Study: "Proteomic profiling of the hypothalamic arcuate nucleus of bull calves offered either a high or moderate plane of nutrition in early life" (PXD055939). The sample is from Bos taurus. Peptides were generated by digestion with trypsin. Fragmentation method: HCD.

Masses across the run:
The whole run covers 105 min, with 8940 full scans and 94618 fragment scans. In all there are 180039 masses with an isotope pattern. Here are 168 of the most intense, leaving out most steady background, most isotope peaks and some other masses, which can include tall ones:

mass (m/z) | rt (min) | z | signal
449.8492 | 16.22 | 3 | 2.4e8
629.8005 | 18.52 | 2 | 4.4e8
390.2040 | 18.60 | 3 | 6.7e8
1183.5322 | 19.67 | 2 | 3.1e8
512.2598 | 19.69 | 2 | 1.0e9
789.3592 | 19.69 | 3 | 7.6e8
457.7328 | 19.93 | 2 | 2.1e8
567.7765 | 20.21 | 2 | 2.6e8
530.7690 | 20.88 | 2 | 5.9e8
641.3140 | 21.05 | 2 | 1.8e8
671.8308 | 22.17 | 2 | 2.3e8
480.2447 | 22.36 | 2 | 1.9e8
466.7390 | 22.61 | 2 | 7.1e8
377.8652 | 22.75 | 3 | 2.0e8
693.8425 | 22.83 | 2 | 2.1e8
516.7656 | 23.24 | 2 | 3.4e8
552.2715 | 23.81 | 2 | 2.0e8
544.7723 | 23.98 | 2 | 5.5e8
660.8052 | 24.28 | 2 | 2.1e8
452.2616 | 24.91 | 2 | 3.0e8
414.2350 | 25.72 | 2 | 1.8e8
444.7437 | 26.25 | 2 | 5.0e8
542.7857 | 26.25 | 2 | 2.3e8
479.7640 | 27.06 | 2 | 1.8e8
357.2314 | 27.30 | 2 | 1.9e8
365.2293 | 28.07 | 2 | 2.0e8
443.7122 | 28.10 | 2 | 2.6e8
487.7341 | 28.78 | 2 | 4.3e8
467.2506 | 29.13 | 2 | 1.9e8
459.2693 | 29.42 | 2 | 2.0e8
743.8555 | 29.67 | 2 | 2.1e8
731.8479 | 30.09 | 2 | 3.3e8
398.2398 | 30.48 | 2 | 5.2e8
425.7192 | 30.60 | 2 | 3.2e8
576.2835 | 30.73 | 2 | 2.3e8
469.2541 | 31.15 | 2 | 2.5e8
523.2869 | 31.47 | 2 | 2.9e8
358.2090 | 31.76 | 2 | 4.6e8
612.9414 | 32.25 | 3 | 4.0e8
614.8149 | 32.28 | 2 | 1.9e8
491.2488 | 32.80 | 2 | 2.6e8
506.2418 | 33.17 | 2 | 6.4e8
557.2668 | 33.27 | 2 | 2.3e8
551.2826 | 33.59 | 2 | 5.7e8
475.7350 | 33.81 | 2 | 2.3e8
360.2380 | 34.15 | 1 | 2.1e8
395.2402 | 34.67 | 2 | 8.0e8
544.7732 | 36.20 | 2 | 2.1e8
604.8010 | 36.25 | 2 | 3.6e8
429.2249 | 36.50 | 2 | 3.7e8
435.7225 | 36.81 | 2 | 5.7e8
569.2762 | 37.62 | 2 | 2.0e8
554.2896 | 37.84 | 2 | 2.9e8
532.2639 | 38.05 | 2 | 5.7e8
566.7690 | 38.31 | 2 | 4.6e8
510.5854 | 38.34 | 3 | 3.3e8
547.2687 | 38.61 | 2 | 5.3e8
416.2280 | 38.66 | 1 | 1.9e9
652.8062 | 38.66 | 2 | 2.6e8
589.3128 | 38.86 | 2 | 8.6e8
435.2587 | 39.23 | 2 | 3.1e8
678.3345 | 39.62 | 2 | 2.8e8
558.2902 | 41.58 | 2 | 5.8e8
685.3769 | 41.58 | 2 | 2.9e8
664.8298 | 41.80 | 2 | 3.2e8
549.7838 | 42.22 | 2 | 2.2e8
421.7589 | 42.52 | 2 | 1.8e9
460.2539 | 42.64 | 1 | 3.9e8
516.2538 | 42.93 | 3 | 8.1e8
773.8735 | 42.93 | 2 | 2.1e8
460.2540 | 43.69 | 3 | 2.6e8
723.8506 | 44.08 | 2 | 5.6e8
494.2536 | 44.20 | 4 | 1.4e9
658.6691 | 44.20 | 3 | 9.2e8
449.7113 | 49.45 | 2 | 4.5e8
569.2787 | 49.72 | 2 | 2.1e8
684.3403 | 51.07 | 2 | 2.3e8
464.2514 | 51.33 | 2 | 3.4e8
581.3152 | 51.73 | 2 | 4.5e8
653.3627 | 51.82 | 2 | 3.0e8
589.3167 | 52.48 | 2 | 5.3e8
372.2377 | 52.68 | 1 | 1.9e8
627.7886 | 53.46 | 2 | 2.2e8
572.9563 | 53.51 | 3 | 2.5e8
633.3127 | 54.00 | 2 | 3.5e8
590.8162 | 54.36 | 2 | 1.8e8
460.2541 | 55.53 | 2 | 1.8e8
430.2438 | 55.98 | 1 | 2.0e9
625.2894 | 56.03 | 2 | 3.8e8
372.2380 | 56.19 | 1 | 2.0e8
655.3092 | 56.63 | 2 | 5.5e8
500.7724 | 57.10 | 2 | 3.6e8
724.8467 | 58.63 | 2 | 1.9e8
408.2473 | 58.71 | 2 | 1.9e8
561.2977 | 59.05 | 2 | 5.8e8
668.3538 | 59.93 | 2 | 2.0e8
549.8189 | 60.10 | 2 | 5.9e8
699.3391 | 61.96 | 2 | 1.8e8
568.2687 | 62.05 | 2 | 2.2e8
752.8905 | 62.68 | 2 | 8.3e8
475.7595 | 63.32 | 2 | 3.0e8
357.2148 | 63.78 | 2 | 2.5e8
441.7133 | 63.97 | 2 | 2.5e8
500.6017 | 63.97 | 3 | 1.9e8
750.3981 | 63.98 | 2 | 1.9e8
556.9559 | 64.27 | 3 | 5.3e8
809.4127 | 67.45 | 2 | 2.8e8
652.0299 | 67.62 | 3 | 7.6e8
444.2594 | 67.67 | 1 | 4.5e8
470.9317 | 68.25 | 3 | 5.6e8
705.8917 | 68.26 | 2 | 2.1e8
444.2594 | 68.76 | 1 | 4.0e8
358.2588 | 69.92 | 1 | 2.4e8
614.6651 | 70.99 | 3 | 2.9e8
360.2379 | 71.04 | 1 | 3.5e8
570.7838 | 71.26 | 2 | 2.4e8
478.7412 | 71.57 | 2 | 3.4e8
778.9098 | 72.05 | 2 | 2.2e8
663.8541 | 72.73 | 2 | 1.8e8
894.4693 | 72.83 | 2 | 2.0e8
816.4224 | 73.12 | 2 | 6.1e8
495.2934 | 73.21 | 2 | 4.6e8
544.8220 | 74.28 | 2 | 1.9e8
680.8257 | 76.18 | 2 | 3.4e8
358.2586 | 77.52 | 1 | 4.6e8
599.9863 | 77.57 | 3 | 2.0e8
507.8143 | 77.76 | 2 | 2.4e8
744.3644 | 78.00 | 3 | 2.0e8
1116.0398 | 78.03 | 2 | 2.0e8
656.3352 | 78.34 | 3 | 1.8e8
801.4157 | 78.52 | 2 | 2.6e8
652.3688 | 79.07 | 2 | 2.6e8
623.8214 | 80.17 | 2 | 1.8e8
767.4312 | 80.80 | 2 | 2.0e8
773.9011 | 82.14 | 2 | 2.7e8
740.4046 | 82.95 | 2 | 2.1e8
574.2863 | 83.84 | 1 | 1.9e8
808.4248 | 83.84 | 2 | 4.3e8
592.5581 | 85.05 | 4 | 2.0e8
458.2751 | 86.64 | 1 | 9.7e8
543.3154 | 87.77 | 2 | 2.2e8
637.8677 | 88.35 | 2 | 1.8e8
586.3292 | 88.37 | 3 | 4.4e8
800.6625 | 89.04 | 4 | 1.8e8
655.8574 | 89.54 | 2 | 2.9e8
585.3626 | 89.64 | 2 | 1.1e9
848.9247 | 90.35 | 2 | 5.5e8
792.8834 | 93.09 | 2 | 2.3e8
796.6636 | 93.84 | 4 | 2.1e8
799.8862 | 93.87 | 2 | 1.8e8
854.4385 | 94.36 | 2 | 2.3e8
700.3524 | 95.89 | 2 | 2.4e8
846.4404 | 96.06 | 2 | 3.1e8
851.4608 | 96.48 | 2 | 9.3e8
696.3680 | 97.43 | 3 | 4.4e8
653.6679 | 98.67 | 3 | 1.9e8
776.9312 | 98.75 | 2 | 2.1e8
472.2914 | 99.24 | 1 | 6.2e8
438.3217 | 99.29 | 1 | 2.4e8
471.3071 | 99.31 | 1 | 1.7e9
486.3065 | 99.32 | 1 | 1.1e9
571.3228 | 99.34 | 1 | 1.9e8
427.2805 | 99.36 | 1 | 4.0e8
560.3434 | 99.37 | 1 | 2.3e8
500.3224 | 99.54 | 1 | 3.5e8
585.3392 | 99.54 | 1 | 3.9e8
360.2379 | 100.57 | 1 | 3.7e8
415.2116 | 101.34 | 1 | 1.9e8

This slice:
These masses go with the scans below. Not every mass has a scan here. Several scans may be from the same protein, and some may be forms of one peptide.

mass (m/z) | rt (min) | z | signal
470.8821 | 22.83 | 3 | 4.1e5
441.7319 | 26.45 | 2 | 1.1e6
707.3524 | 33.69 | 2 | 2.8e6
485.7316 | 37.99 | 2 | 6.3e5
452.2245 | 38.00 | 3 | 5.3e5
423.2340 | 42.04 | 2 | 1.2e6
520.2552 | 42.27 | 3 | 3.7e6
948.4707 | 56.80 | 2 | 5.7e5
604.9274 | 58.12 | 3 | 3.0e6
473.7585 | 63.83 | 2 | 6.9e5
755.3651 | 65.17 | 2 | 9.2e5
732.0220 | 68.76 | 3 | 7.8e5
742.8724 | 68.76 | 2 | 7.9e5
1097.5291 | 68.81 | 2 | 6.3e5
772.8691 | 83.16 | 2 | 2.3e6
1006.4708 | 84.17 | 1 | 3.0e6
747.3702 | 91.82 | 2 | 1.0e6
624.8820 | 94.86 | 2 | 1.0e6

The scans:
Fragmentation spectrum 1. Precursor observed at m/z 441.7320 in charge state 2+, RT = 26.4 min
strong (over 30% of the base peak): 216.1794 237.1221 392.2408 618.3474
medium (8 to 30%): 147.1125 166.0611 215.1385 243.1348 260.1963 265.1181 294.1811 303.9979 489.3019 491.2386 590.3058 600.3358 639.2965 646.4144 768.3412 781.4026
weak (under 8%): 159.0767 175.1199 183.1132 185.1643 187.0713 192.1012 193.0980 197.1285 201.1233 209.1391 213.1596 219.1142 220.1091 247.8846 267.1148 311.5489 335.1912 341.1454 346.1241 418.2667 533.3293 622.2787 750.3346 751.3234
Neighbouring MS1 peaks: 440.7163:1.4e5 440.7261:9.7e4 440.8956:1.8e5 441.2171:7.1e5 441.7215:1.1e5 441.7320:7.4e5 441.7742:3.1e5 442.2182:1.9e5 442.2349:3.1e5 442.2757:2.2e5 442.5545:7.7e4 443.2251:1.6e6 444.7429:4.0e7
Peak identities: 147.11 [y(1) +K] | 260.20 [y(2) +L] | 418.27 [y(4) +AS] | 489.30 [y(5) +A] | 618.35 [y(6) +E] | 781.40 [y(7) +Y] | 265.12 [b(2) +TY] | 201.12 [y(4)-NH3^2] | 600.34 [y(6)-H2O] | 237.12 [a(2)] | 159.08 [int(AS)]
Candidate sequences:
1) TYEAASLK 99%
From: Iron-sulfur clusters transporter ABCB7, mitochondrial (ABCB7, E1BPL3)

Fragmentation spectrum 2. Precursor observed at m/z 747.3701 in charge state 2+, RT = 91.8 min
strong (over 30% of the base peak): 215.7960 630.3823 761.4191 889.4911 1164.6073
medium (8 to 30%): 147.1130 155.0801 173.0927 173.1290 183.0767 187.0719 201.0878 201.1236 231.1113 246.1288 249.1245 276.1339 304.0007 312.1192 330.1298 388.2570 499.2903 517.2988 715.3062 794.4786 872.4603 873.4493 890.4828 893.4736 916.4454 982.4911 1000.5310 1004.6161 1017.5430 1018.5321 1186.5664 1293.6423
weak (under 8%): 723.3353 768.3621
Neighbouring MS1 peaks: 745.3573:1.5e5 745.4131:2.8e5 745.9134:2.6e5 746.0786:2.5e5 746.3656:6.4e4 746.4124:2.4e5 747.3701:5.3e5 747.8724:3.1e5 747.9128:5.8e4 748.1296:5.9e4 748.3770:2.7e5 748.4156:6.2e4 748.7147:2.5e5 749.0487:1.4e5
Peak identities: 147.11 [y(1) +K] | 388.26 [y(3) +QL] | 517.30 [y(4) +E] | 630.38 [y(5) +L] | 761.42 [y(6) +M] | 889.49 [y(7) +Q] | 1017.54 [y(8) +Q] | 1164.61 [y(9) +F] | 1293.64 [y(10) +E] | 201.09 [b(2) +EA] | 330.13 [b(3) +E] | 499.29 [y(4)-H2O] | 872.46 [y(7)-NH3] | 183.08 [b(2)-H2O] | 312.12 [b(3)-H2O] | 715.31 [b(6)-H2O] | 173.09 [a(2)] | 276.13 [int(FQ)]
Candidate sequences:
1) EAEFQQMLEQLK 65%
2) EAEFQQMLEQIK 35%
Leucine and isoleucine cannot be told apart here.
From: Sodium channel protein (SCN2A, A0AAA9U2K0)

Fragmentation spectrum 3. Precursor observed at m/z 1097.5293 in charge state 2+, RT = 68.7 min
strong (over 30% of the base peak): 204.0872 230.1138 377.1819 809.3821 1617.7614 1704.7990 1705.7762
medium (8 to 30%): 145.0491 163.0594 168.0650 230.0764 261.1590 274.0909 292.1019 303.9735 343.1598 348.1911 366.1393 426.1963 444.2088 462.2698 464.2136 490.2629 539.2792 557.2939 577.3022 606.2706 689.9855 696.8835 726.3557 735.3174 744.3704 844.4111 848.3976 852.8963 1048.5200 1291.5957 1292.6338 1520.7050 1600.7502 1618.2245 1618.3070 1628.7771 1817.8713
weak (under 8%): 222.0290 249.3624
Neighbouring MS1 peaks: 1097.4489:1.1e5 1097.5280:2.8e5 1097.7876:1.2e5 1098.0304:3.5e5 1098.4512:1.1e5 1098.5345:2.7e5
Peak identities: 606.27 [y(5)] | 735.32 [y(6) +E] | 848.40 [y(7) +L] | 1048.52 [y(9) +SL] | 1291.60 [y(11) +NE] | 1520.71 [y(13) +TQ] | 1617.76 [y(14) +P] | 809.38 [y(14)^2] | 1704.80 [y(15) +S] | 852.90 [y(15)^2] | 1817.87 [y(16) +L] | 230.11 [b(2) +TQ] | 377.18 [b(3) +F] | 490.26 [b(4) +L] | 577.30 [b(5) +S] | 1600.75 [y(14)-NH3] | 462.27 [a(4)] | 261.16 [int(FL)] | 348.19 [int(FLS)] | 444.21 [int(NESL)]
Candidate sequences:
1) TQFLSPTQNESLLEENSEK 99%
From: AP-3 complex subunit beta (AP3B2, A0AAA9TVL0)

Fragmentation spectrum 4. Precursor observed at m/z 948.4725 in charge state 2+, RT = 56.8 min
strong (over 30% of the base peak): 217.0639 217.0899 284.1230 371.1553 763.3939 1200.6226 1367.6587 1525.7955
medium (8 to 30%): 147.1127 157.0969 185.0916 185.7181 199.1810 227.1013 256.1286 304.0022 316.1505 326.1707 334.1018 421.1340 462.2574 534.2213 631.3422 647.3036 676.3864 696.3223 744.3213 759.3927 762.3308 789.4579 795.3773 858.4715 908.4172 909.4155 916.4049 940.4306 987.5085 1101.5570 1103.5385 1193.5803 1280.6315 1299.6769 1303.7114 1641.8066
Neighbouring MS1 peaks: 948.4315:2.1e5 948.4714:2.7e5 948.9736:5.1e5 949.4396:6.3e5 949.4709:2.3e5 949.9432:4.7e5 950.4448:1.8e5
Peak identities: 147.11 [y(1) +K] | 631.34 [y(5)] | 759.39 [y(6) +Q] | 858.47 [y(7) +V] | 987.51 [y(8) +E] | 1101.56 [y(9) +N] | 1200.62 [y(10) +V] | 1299.68 [y(11) +V] | 1525.80 [y(13) +PE] | 763.39 [y(13)^2] | 185.09 [b(2) +SP] | 256.13 [b(3) +A] | 371.16 [b(4) +D] | 696.32 [b(7) +PEV] | 795.38 [b(8) +V] | 909.42 [b(9) +N] | 157.10 [a(2)] | 227.10 [int(PE)] | 284.12 [int(PAD)] | 326.17 [int(PEV)]
Candidate sequences:
1) SPADPEVVNEVQQNELK 99%
From: Inositol polyphosphate-5-phosphatase F (INPP5F, F1MCQ6)

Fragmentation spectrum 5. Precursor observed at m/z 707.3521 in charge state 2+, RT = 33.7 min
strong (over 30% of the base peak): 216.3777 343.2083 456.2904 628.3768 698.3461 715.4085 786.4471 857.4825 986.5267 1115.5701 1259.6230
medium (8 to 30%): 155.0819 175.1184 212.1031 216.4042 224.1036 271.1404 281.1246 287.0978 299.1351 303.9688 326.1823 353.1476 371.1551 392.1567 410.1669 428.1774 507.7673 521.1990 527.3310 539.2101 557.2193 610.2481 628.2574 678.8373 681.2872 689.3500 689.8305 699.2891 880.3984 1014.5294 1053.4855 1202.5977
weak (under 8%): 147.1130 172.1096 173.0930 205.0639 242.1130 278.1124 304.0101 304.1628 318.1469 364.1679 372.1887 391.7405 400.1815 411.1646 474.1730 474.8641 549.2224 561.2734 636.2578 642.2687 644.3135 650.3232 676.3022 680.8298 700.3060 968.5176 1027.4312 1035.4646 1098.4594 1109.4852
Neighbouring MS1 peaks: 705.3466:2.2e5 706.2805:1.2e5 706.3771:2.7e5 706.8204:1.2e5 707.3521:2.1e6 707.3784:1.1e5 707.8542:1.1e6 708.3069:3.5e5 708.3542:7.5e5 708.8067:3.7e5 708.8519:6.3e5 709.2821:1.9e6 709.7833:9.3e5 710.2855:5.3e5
Peak identities: 175.12 [y(1) +R] | 343.21 [y(3) +PA] | 456.29 [y(4) +L] | 527.33 [y(5) +A] | 628.38 [y(6) +T] | 715.41 [y(7) +S] | 786.45 [y(8) +A] | 857.48 [y(9) +A] | 986.53 [y(10) +E] | 1115.57 [y(11) +E] | 1202.60 [y(12) +S] | 1259.62 [y(13) +G] | 678.84 [y(14)^2 +P] | 155.08 [b(2) +GP] | 212.10 [b(3) +G] | 299.14 [b(4) +S] | 428.18 [b(5) +E] | 557.22 [b(6) +E] | 628.26 [b(7) +A] | 699.29 [b(8) +A] | 326.18 [y(3)-NH3] | 968.52 [y(10)-H2O] | 281.12 [b(4)-H2O] | 410.17 [b(5)-H2O] | 539.21 [b(6)-H2O] | 610.25 [b(7)-H2O] | 681.29 [b(8)-H2O] | 1053.49 [b(12)-H2O] | 271.14 [a(4)] | 400.18 [a(5)] | 698.35 [p-H2O^2] | 173.09 [int(TA)] | 224.10 [int(PGS-H2O)] | 242.11 [int(PGS)] | 371.16 [int(PGSE)]
Candidate sequences:
1) GPGSEEAASTALPAR 99%
From: AP-3 complex subunit beta (AP3B2, A0AAA9TVL0)

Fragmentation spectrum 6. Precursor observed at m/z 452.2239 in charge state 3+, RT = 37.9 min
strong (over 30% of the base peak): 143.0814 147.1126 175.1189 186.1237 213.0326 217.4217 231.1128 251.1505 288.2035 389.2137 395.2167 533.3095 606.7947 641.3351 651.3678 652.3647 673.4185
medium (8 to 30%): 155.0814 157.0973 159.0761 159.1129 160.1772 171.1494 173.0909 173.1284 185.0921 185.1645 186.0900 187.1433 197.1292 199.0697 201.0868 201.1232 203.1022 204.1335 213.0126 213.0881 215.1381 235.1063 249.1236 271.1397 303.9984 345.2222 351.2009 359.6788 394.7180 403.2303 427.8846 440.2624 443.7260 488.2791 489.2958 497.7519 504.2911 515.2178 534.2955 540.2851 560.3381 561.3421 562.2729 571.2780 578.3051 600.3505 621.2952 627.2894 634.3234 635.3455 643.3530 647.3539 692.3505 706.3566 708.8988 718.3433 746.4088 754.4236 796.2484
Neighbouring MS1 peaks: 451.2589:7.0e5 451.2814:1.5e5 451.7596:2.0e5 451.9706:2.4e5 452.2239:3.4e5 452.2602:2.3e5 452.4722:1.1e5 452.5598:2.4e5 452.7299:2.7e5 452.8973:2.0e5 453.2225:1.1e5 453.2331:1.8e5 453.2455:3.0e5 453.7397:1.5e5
Peak identities: 175.12 [y(1) +R] | 288.20 [y(2) +I] | 403.23 [y(3) +D] | 540.29 [y(4) +H] | 641.34 [y(5) +T] | 754.42 [y(6) +I] | 571.28 [y(9)^2 +EEE] | 606.79 [y(10)^2 +A] | 143.08 [b(2) +AA] | 497.75 [y(8)-H2O^2] | 562.27 [y(9)-H2O^2] | 186.12 [a(3)]
Candidate sequences:
1) AAAEEEITHDIR 99%
From: Amyloid beta precursor like protein 2 (APLP2, F1N226)

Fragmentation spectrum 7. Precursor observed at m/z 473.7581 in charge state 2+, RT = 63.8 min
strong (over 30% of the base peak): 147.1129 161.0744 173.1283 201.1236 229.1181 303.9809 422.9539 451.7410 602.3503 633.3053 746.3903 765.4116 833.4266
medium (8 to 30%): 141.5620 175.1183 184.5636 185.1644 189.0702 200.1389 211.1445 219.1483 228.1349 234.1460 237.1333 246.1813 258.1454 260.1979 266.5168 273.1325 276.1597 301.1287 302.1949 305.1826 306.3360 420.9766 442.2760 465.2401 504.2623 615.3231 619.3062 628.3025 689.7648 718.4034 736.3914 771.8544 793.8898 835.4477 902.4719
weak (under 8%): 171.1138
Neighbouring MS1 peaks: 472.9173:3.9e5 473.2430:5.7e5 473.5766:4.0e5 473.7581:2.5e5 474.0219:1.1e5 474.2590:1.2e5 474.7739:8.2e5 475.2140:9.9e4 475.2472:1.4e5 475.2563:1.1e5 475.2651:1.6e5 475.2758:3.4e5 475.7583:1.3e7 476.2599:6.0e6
Peak identities: 147.11 [y(1) +K] | 276.16 [y(2) +E] | 504.26 [y(4) +DL] | 633.31 [y(5) +E] | 746.39 [y(6) +L] | 833.43 [y(7) +S] | 201.12 [b(2) +LS] | 258.15 [y(2)-H2O] | 173.13 [a(2)] | 465.24 [p-NH3^2]
Candidate sequences:
1) LSLEDLEK 99%
From: Inositol polyphosphate-5-phosphatase F (INPP5F, F1MCQ6)

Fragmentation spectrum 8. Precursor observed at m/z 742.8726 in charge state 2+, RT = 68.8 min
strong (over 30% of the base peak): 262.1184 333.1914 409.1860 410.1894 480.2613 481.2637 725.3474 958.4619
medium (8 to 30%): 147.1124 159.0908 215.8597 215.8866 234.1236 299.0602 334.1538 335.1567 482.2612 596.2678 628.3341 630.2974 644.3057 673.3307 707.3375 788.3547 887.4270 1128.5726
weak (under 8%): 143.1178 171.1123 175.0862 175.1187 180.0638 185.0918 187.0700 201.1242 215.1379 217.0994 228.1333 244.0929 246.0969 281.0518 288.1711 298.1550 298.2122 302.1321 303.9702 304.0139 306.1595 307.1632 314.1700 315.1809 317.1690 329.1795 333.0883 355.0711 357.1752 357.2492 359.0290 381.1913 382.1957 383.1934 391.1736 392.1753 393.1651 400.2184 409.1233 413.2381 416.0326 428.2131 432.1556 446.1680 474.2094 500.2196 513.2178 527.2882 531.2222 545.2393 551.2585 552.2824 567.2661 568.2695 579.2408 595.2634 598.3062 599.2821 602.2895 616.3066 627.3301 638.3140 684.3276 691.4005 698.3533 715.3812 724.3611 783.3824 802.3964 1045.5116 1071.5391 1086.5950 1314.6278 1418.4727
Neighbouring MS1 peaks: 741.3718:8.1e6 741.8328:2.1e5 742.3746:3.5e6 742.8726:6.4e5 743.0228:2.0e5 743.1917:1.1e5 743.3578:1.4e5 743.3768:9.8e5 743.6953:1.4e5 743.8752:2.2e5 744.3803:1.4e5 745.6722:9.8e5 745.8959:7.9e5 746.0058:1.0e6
Peak identities: 175.12 [y(1) +R] | 673.33 [y(5)] | 788.35 [y(6) +D] | 887.43 [y(7) +V] | 958.46 [y(8) +A] | 1071.54 [y(9) +L] | 1128.57 [y(10) +G] | 1314.63 [y(12) +GE] | 171.11 [b(2) +VA] | 228.13 [b(3) +G] | 357.18 [b(4) +E] | 527.29 [b(6) +GL] | 684.33 [y(13)-H2O^2] | 143.12 [a(2)] | 329.18 [a(4)]
Candidate sequences:
1) VAGEGLAVDYTFSR 90%
From: AP-3 complex subunit beta (AP3B2, A0AAA9TVL0)

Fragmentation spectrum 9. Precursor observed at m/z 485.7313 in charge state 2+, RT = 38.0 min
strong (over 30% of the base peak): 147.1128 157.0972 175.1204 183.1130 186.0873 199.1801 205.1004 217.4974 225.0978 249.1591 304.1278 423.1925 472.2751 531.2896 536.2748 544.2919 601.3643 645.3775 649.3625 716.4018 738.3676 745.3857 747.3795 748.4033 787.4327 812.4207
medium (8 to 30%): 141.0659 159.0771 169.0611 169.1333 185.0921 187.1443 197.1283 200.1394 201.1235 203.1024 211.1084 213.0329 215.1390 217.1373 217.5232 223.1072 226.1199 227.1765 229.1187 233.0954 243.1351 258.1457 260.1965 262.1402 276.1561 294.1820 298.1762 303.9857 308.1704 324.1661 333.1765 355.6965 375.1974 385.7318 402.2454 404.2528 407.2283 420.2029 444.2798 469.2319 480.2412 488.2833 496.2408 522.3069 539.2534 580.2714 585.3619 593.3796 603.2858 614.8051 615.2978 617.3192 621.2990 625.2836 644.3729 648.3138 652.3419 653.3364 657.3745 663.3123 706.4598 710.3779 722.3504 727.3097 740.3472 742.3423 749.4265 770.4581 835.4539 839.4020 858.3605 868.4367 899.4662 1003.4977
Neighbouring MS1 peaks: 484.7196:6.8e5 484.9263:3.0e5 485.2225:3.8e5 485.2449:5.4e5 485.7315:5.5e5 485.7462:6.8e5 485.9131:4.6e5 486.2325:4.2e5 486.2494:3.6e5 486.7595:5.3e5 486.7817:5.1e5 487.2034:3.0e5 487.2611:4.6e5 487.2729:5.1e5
Peak identities: 147.11 [y(1) +K] | 262.14 [y(2) +D] | 333.18 [y(3) +A] | 496.24 [y(4) +Y] | 625.28 [y(5) +E] | 738.37 [y(6) +L] | 233.10 [b(2) +TM] | 205.10 [a(2)]
Candidate sequences:
1) TMLEYADK 90%
From: Sodium channel protein (SCN2A, A0AAA9U2K0)

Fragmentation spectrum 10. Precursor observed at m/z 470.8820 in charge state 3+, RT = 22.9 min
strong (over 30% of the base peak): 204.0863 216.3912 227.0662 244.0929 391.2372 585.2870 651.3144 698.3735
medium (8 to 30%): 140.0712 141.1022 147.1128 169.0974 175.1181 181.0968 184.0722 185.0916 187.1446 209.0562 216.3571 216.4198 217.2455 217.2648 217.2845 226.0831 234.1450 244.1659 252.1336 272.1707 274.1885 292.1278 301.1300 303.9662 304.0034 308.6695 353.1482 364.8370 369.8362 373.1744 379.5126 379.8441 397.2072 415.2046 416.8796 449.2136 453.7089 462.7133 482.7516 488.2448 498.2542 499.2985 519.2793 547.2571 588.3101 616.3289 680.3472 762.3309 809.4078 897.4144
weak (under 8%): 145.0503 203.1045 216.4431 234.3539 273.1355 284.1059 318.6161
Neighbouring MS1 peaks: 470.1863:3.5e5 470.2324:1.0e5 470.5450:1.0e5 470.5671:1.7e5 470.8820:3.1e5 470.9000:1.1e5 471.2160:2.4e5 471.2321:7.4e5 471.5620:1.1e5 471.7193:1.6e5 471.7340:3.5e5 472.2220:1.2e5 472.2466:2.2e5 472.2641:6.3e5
Peak identities: no assignments
Candidate sequences: no peptide assigned

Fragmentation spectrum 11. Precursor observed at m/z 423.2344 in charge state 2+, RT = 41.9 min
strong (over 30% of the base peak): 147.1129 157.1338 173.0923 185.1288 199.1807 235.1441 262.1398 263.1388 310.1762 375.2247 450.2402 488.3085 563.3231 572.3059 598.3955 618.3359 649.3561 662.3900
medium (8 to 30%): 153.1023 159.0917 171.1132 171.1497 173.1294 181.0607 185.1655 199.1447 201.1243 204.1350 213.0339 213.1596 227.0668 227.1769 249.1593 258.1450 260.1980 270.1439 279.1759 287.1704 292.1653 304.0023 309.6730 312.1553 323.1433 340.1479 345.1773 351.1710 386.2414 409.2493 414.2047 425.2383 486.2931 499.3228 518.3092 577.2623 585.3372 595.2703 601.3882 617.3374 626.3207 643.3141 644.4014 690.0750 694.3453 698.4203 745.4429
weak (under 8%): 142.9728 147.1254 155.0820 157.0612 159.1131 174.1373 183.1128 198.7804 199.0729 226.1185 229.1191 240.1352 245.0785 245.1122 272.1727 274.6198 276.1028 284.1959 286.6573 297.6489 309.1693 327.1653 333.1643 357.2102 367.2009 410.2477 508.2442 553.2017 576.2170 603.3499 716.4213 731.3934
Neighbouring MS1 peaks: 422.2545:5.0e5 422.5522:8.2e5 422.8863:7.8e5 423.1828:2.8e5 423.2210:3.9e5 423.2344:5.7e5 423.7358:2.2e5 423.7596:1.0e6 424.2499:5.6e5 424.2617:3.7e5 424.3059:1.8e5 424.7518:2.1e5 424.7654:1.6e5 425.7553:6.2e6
Peak identities: 147.11 [y(1) +K] | 262.14 [y(2) +D] | 375.22 [y(3) +I] | 488.31 [y(4) +L] | 601.39 [y(5) +I] | 716.42 [y(6) +D] | 245.08 [b(2) +ED] | 245.11 [y(2)-NH3] | 357.21 [y(3)-H2O] | 227.07 [b(2)-H2O] | 340.15 [b(3)-H2O]
Candidate sequences:
1) EDILIDK 99%
From: Sodium channel protein (SCN2A, A0AAA9U2K0)

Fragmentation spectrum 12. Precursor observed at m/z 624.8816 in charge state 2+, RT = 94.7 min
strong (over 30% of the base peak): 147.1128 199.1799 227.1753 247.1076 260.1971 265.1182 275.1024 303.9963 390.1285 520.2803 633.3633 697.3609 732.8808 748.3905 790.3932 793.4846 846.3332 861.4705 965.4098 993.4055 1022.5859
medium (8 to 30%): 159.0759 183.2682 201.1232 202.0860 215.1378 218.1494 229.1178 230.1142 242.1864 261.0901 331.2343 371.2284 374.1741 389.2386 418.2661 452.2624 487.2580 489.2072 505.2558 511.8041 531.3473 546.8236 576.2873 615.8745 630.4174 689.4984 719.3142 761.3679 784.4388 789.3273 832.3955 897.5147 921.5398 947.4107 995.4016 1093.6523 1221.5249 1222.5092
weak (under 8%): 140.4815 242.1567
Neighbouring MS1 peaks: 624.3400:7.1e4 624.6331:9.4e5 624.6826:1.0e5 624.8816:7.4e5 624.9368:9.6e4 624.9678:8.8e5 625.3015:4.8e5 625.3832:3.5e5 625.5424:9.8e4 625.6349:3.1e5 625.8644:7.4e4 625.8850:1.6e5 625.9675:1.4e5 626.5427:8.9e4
Peak identities: 147.11 [y(1) +K] | 218.15 [y(2) +A] | 331.23 [y(3) +L] | 418.27 [y(4) +S] | 531.35 [y(5) +L] | 630.42 [y(6) +V] | 793.48 [y(7) +Y] | 921.54 [y(8) +Q] | 1022.59 [y(9) +T] | 227.18 [b(2) +LL] | 201.12 [y(2)-NH3] | 199.18 [a(2)] | 615.87 [p-H2O^2]
Candidate sequences:
1) LLTQYVLSLAK 99%
From: AP-3 complex subunit beta (AP3B2, A0AAA9TVL0)

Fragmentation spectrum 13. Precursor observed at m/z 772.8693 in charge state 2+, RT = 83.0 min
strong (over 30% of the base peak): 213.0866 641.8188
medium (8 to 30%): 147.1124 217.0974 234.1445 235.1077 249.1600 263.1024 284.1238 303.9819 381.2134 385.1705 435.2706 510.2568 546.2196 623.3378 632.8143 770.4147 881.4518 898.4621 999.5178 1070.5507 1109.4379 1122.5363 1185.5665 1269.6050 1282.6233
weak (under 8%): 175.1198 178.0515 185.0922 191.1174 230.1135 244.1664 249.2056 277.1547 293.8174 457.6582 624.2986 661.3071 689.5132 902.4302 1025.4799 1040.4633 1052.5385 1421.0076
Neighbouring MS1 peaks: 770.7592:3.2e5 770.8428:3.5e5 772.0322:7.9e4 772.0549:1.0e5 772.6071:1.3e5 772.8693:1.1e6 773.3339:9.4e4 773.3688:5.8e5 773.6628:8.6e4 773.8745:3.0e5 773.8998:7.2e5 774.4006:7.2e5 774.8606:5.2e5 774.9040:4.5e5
Peak identities: 147.11 [y(1) +K] | 234.14 [y(2) +S] | 381.21 [y(3) +F] | 510.26 [y(4) +E] | 623.34 [y(5) +I] | 770.41 [y(6) +F] | 898.46 [y(7) +Q] | 999.52 [y(8) +T] | 1070.55 [y(9) +A] | 1185.57 [y(10) +D] | 1282.62 [y(11) +P] | 641.82 [y(11)^2] | 263.10 [b(2) +FD] | 546.22 [b(5) +PDA] | 881.45 [y(7)-NH3] | 1052.54 [y(9)-H2O] | 632.81 [y(11)-H2O^2] | 235.11 [a(2)] | 185.09 [int(DP-CO)] | 213.09 [int(DP)] | 230.11 [int(TQ)] | 284.12 [int(PDA)] | 385.17 [int(PDAT)]
Candidate sequences:
1) FDPDATQFIEFSK 99%
From: Sodium channel protein (SCN2A, A0AAA9U2K0)

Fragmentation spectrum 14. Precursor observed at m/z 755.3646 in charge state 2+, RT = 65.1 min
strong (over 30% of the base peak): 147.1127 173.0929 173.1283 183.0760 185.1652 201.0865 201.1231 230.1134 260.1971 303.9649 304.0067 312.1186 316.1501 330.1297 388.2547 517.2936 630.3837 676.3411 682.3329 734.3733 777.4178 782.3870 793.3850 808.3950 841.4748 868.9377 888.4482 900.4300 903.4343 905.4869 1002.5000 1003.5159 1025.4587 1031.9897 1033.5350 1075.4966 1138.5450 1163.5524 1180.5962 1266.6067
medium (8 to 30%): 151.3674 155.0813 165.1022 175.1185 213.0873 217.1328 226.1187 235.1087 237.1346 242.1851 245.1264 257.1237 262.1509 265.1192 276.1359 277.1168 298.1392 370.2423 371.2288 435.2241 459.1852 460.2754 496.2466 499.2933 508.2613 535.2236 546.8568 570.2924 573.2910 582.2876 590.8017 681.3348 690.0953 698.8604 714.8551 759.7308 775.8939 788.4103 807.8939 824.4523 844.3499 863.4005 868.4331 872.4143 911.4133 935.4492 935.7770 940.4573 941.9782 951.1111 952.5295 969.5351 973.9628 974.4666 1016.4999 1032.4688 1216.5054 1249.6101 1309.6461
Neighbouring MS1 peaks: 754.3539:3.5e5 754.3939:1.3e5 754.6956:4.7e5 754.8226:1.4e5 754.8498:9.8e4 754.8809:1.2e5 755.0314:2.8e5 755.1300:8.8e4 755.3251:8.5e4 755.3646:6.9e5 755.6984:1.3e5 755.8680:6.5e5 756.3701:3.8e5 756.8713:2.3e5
Peak identities: 147.11 [y(1) +K] | 260.20 [y(2) +L] | 388.25 [y(3) +Q] | 517.29 [y(4) +E] | 630.38 [y(5) +L] | 777.42 [y(6) +M(+15.99)] | 905.49 [y(7) +Q] | 1033.54 [y(8) +Q] | 1180.60 [y(9) +F] | 590.80 [y(9)^2] | 1309.65 [y(10) +E] | 201.09 [b(2) +EA] | 330.13 [b(3) +E] | 242.19 [y(2)-H2O] | 370.24 [y(3)-H2O] | 371.23 [y(3)-NH3] | 499.29 [y(4)-H2O] | 841.47 [y(7)-CH4SO] | 888.45 [y(7)-NH3] | 969.54 [y(8)-CH4SO] | 1016.50 [y(8)-NH3] | 508.26 [y(8)-H2O^2] | 582.29 [y(9)-NH3^2] | 682.33 [y(11)-NH3^2] | 183.08 [b(2)-H2O] | 312.12 [b(3)-H2O] | 459.19 [b(4)-H2O] | 173.09 [a(2)]
Candidate sequences:
1) EAEFQQM(+15.99)LEQLK 65%
2) EAEFQQM(+15.99)LEQIK 35%
Leucine and isoleucine cannot be told apart here.
From: Sodium channel protein (SCN2A, A0AAA9U2K0)

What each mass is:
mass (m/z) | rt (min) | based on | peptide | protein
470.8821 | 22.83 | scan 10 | unassigned | -
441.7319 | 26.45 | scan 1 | TYEAASLK | ABCB7
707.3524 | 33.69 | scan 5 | GPGSEEAASTALPAR | AP3B2
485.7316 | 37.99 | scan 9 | TMLEYADK | SCN2A
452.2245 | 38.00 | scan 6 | AAAEEEITHDIR | APLP2
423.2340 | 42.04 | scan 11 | EDILIDK | SCN2A
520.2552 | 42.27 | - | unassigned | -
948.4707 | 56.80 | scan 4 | SPADPEVVNEVQQNELK | INPP5F
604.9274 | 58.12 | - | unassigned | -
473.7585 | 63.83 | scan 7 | LSLEDLEK | INPP5F
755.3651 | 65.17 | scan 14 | EAEFQQM(+15.99)LEQLK (I or L uncertain) | SCN2A
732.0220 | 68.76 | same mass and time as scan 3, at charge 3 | TQFLSPTQNESLLEENSEK | AP3B2
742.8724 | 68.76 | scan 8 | VAGEGLAVDYTFSR | AP3B2
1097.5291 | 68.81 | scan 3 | TQFLSPTQNESLLEENSEK | AP3B2
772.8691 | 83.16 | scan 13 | FDPDATQFIEFSK | SCN2A
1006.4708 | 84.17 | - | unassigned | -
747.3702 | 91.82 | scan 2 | EAEFQQMLEQLK (I or L uncertain) | SCN2A
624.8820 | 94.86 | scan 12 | LLTQYVLSLAK | AP3B2

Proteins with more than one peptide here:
- Scans 2, 9, 11, 13 and 14: 4 peptides of Sodium channel protein (SCN2A, A0AAA9U2K0). These scans cover residues 443-454, 1241-1248, 1806-1818 and 1948-1954 of its 2006 residues.
- Scans 3, 5, 8 and 12: 4 peptides of AP-3 complex subunit beta (AP3B2, A0AAA9TVL0). These scans cover residues 289-307, 319-333, 598-608 and 909-922 of its 1125 residues.
- Scans 4 and 7: 2 peptides of Inositol polyphosphate-5-phosphatase F (INPP5F, F1MCQ6). These scans cover residues 666-673 and 1104-1120 of its 1133 residues.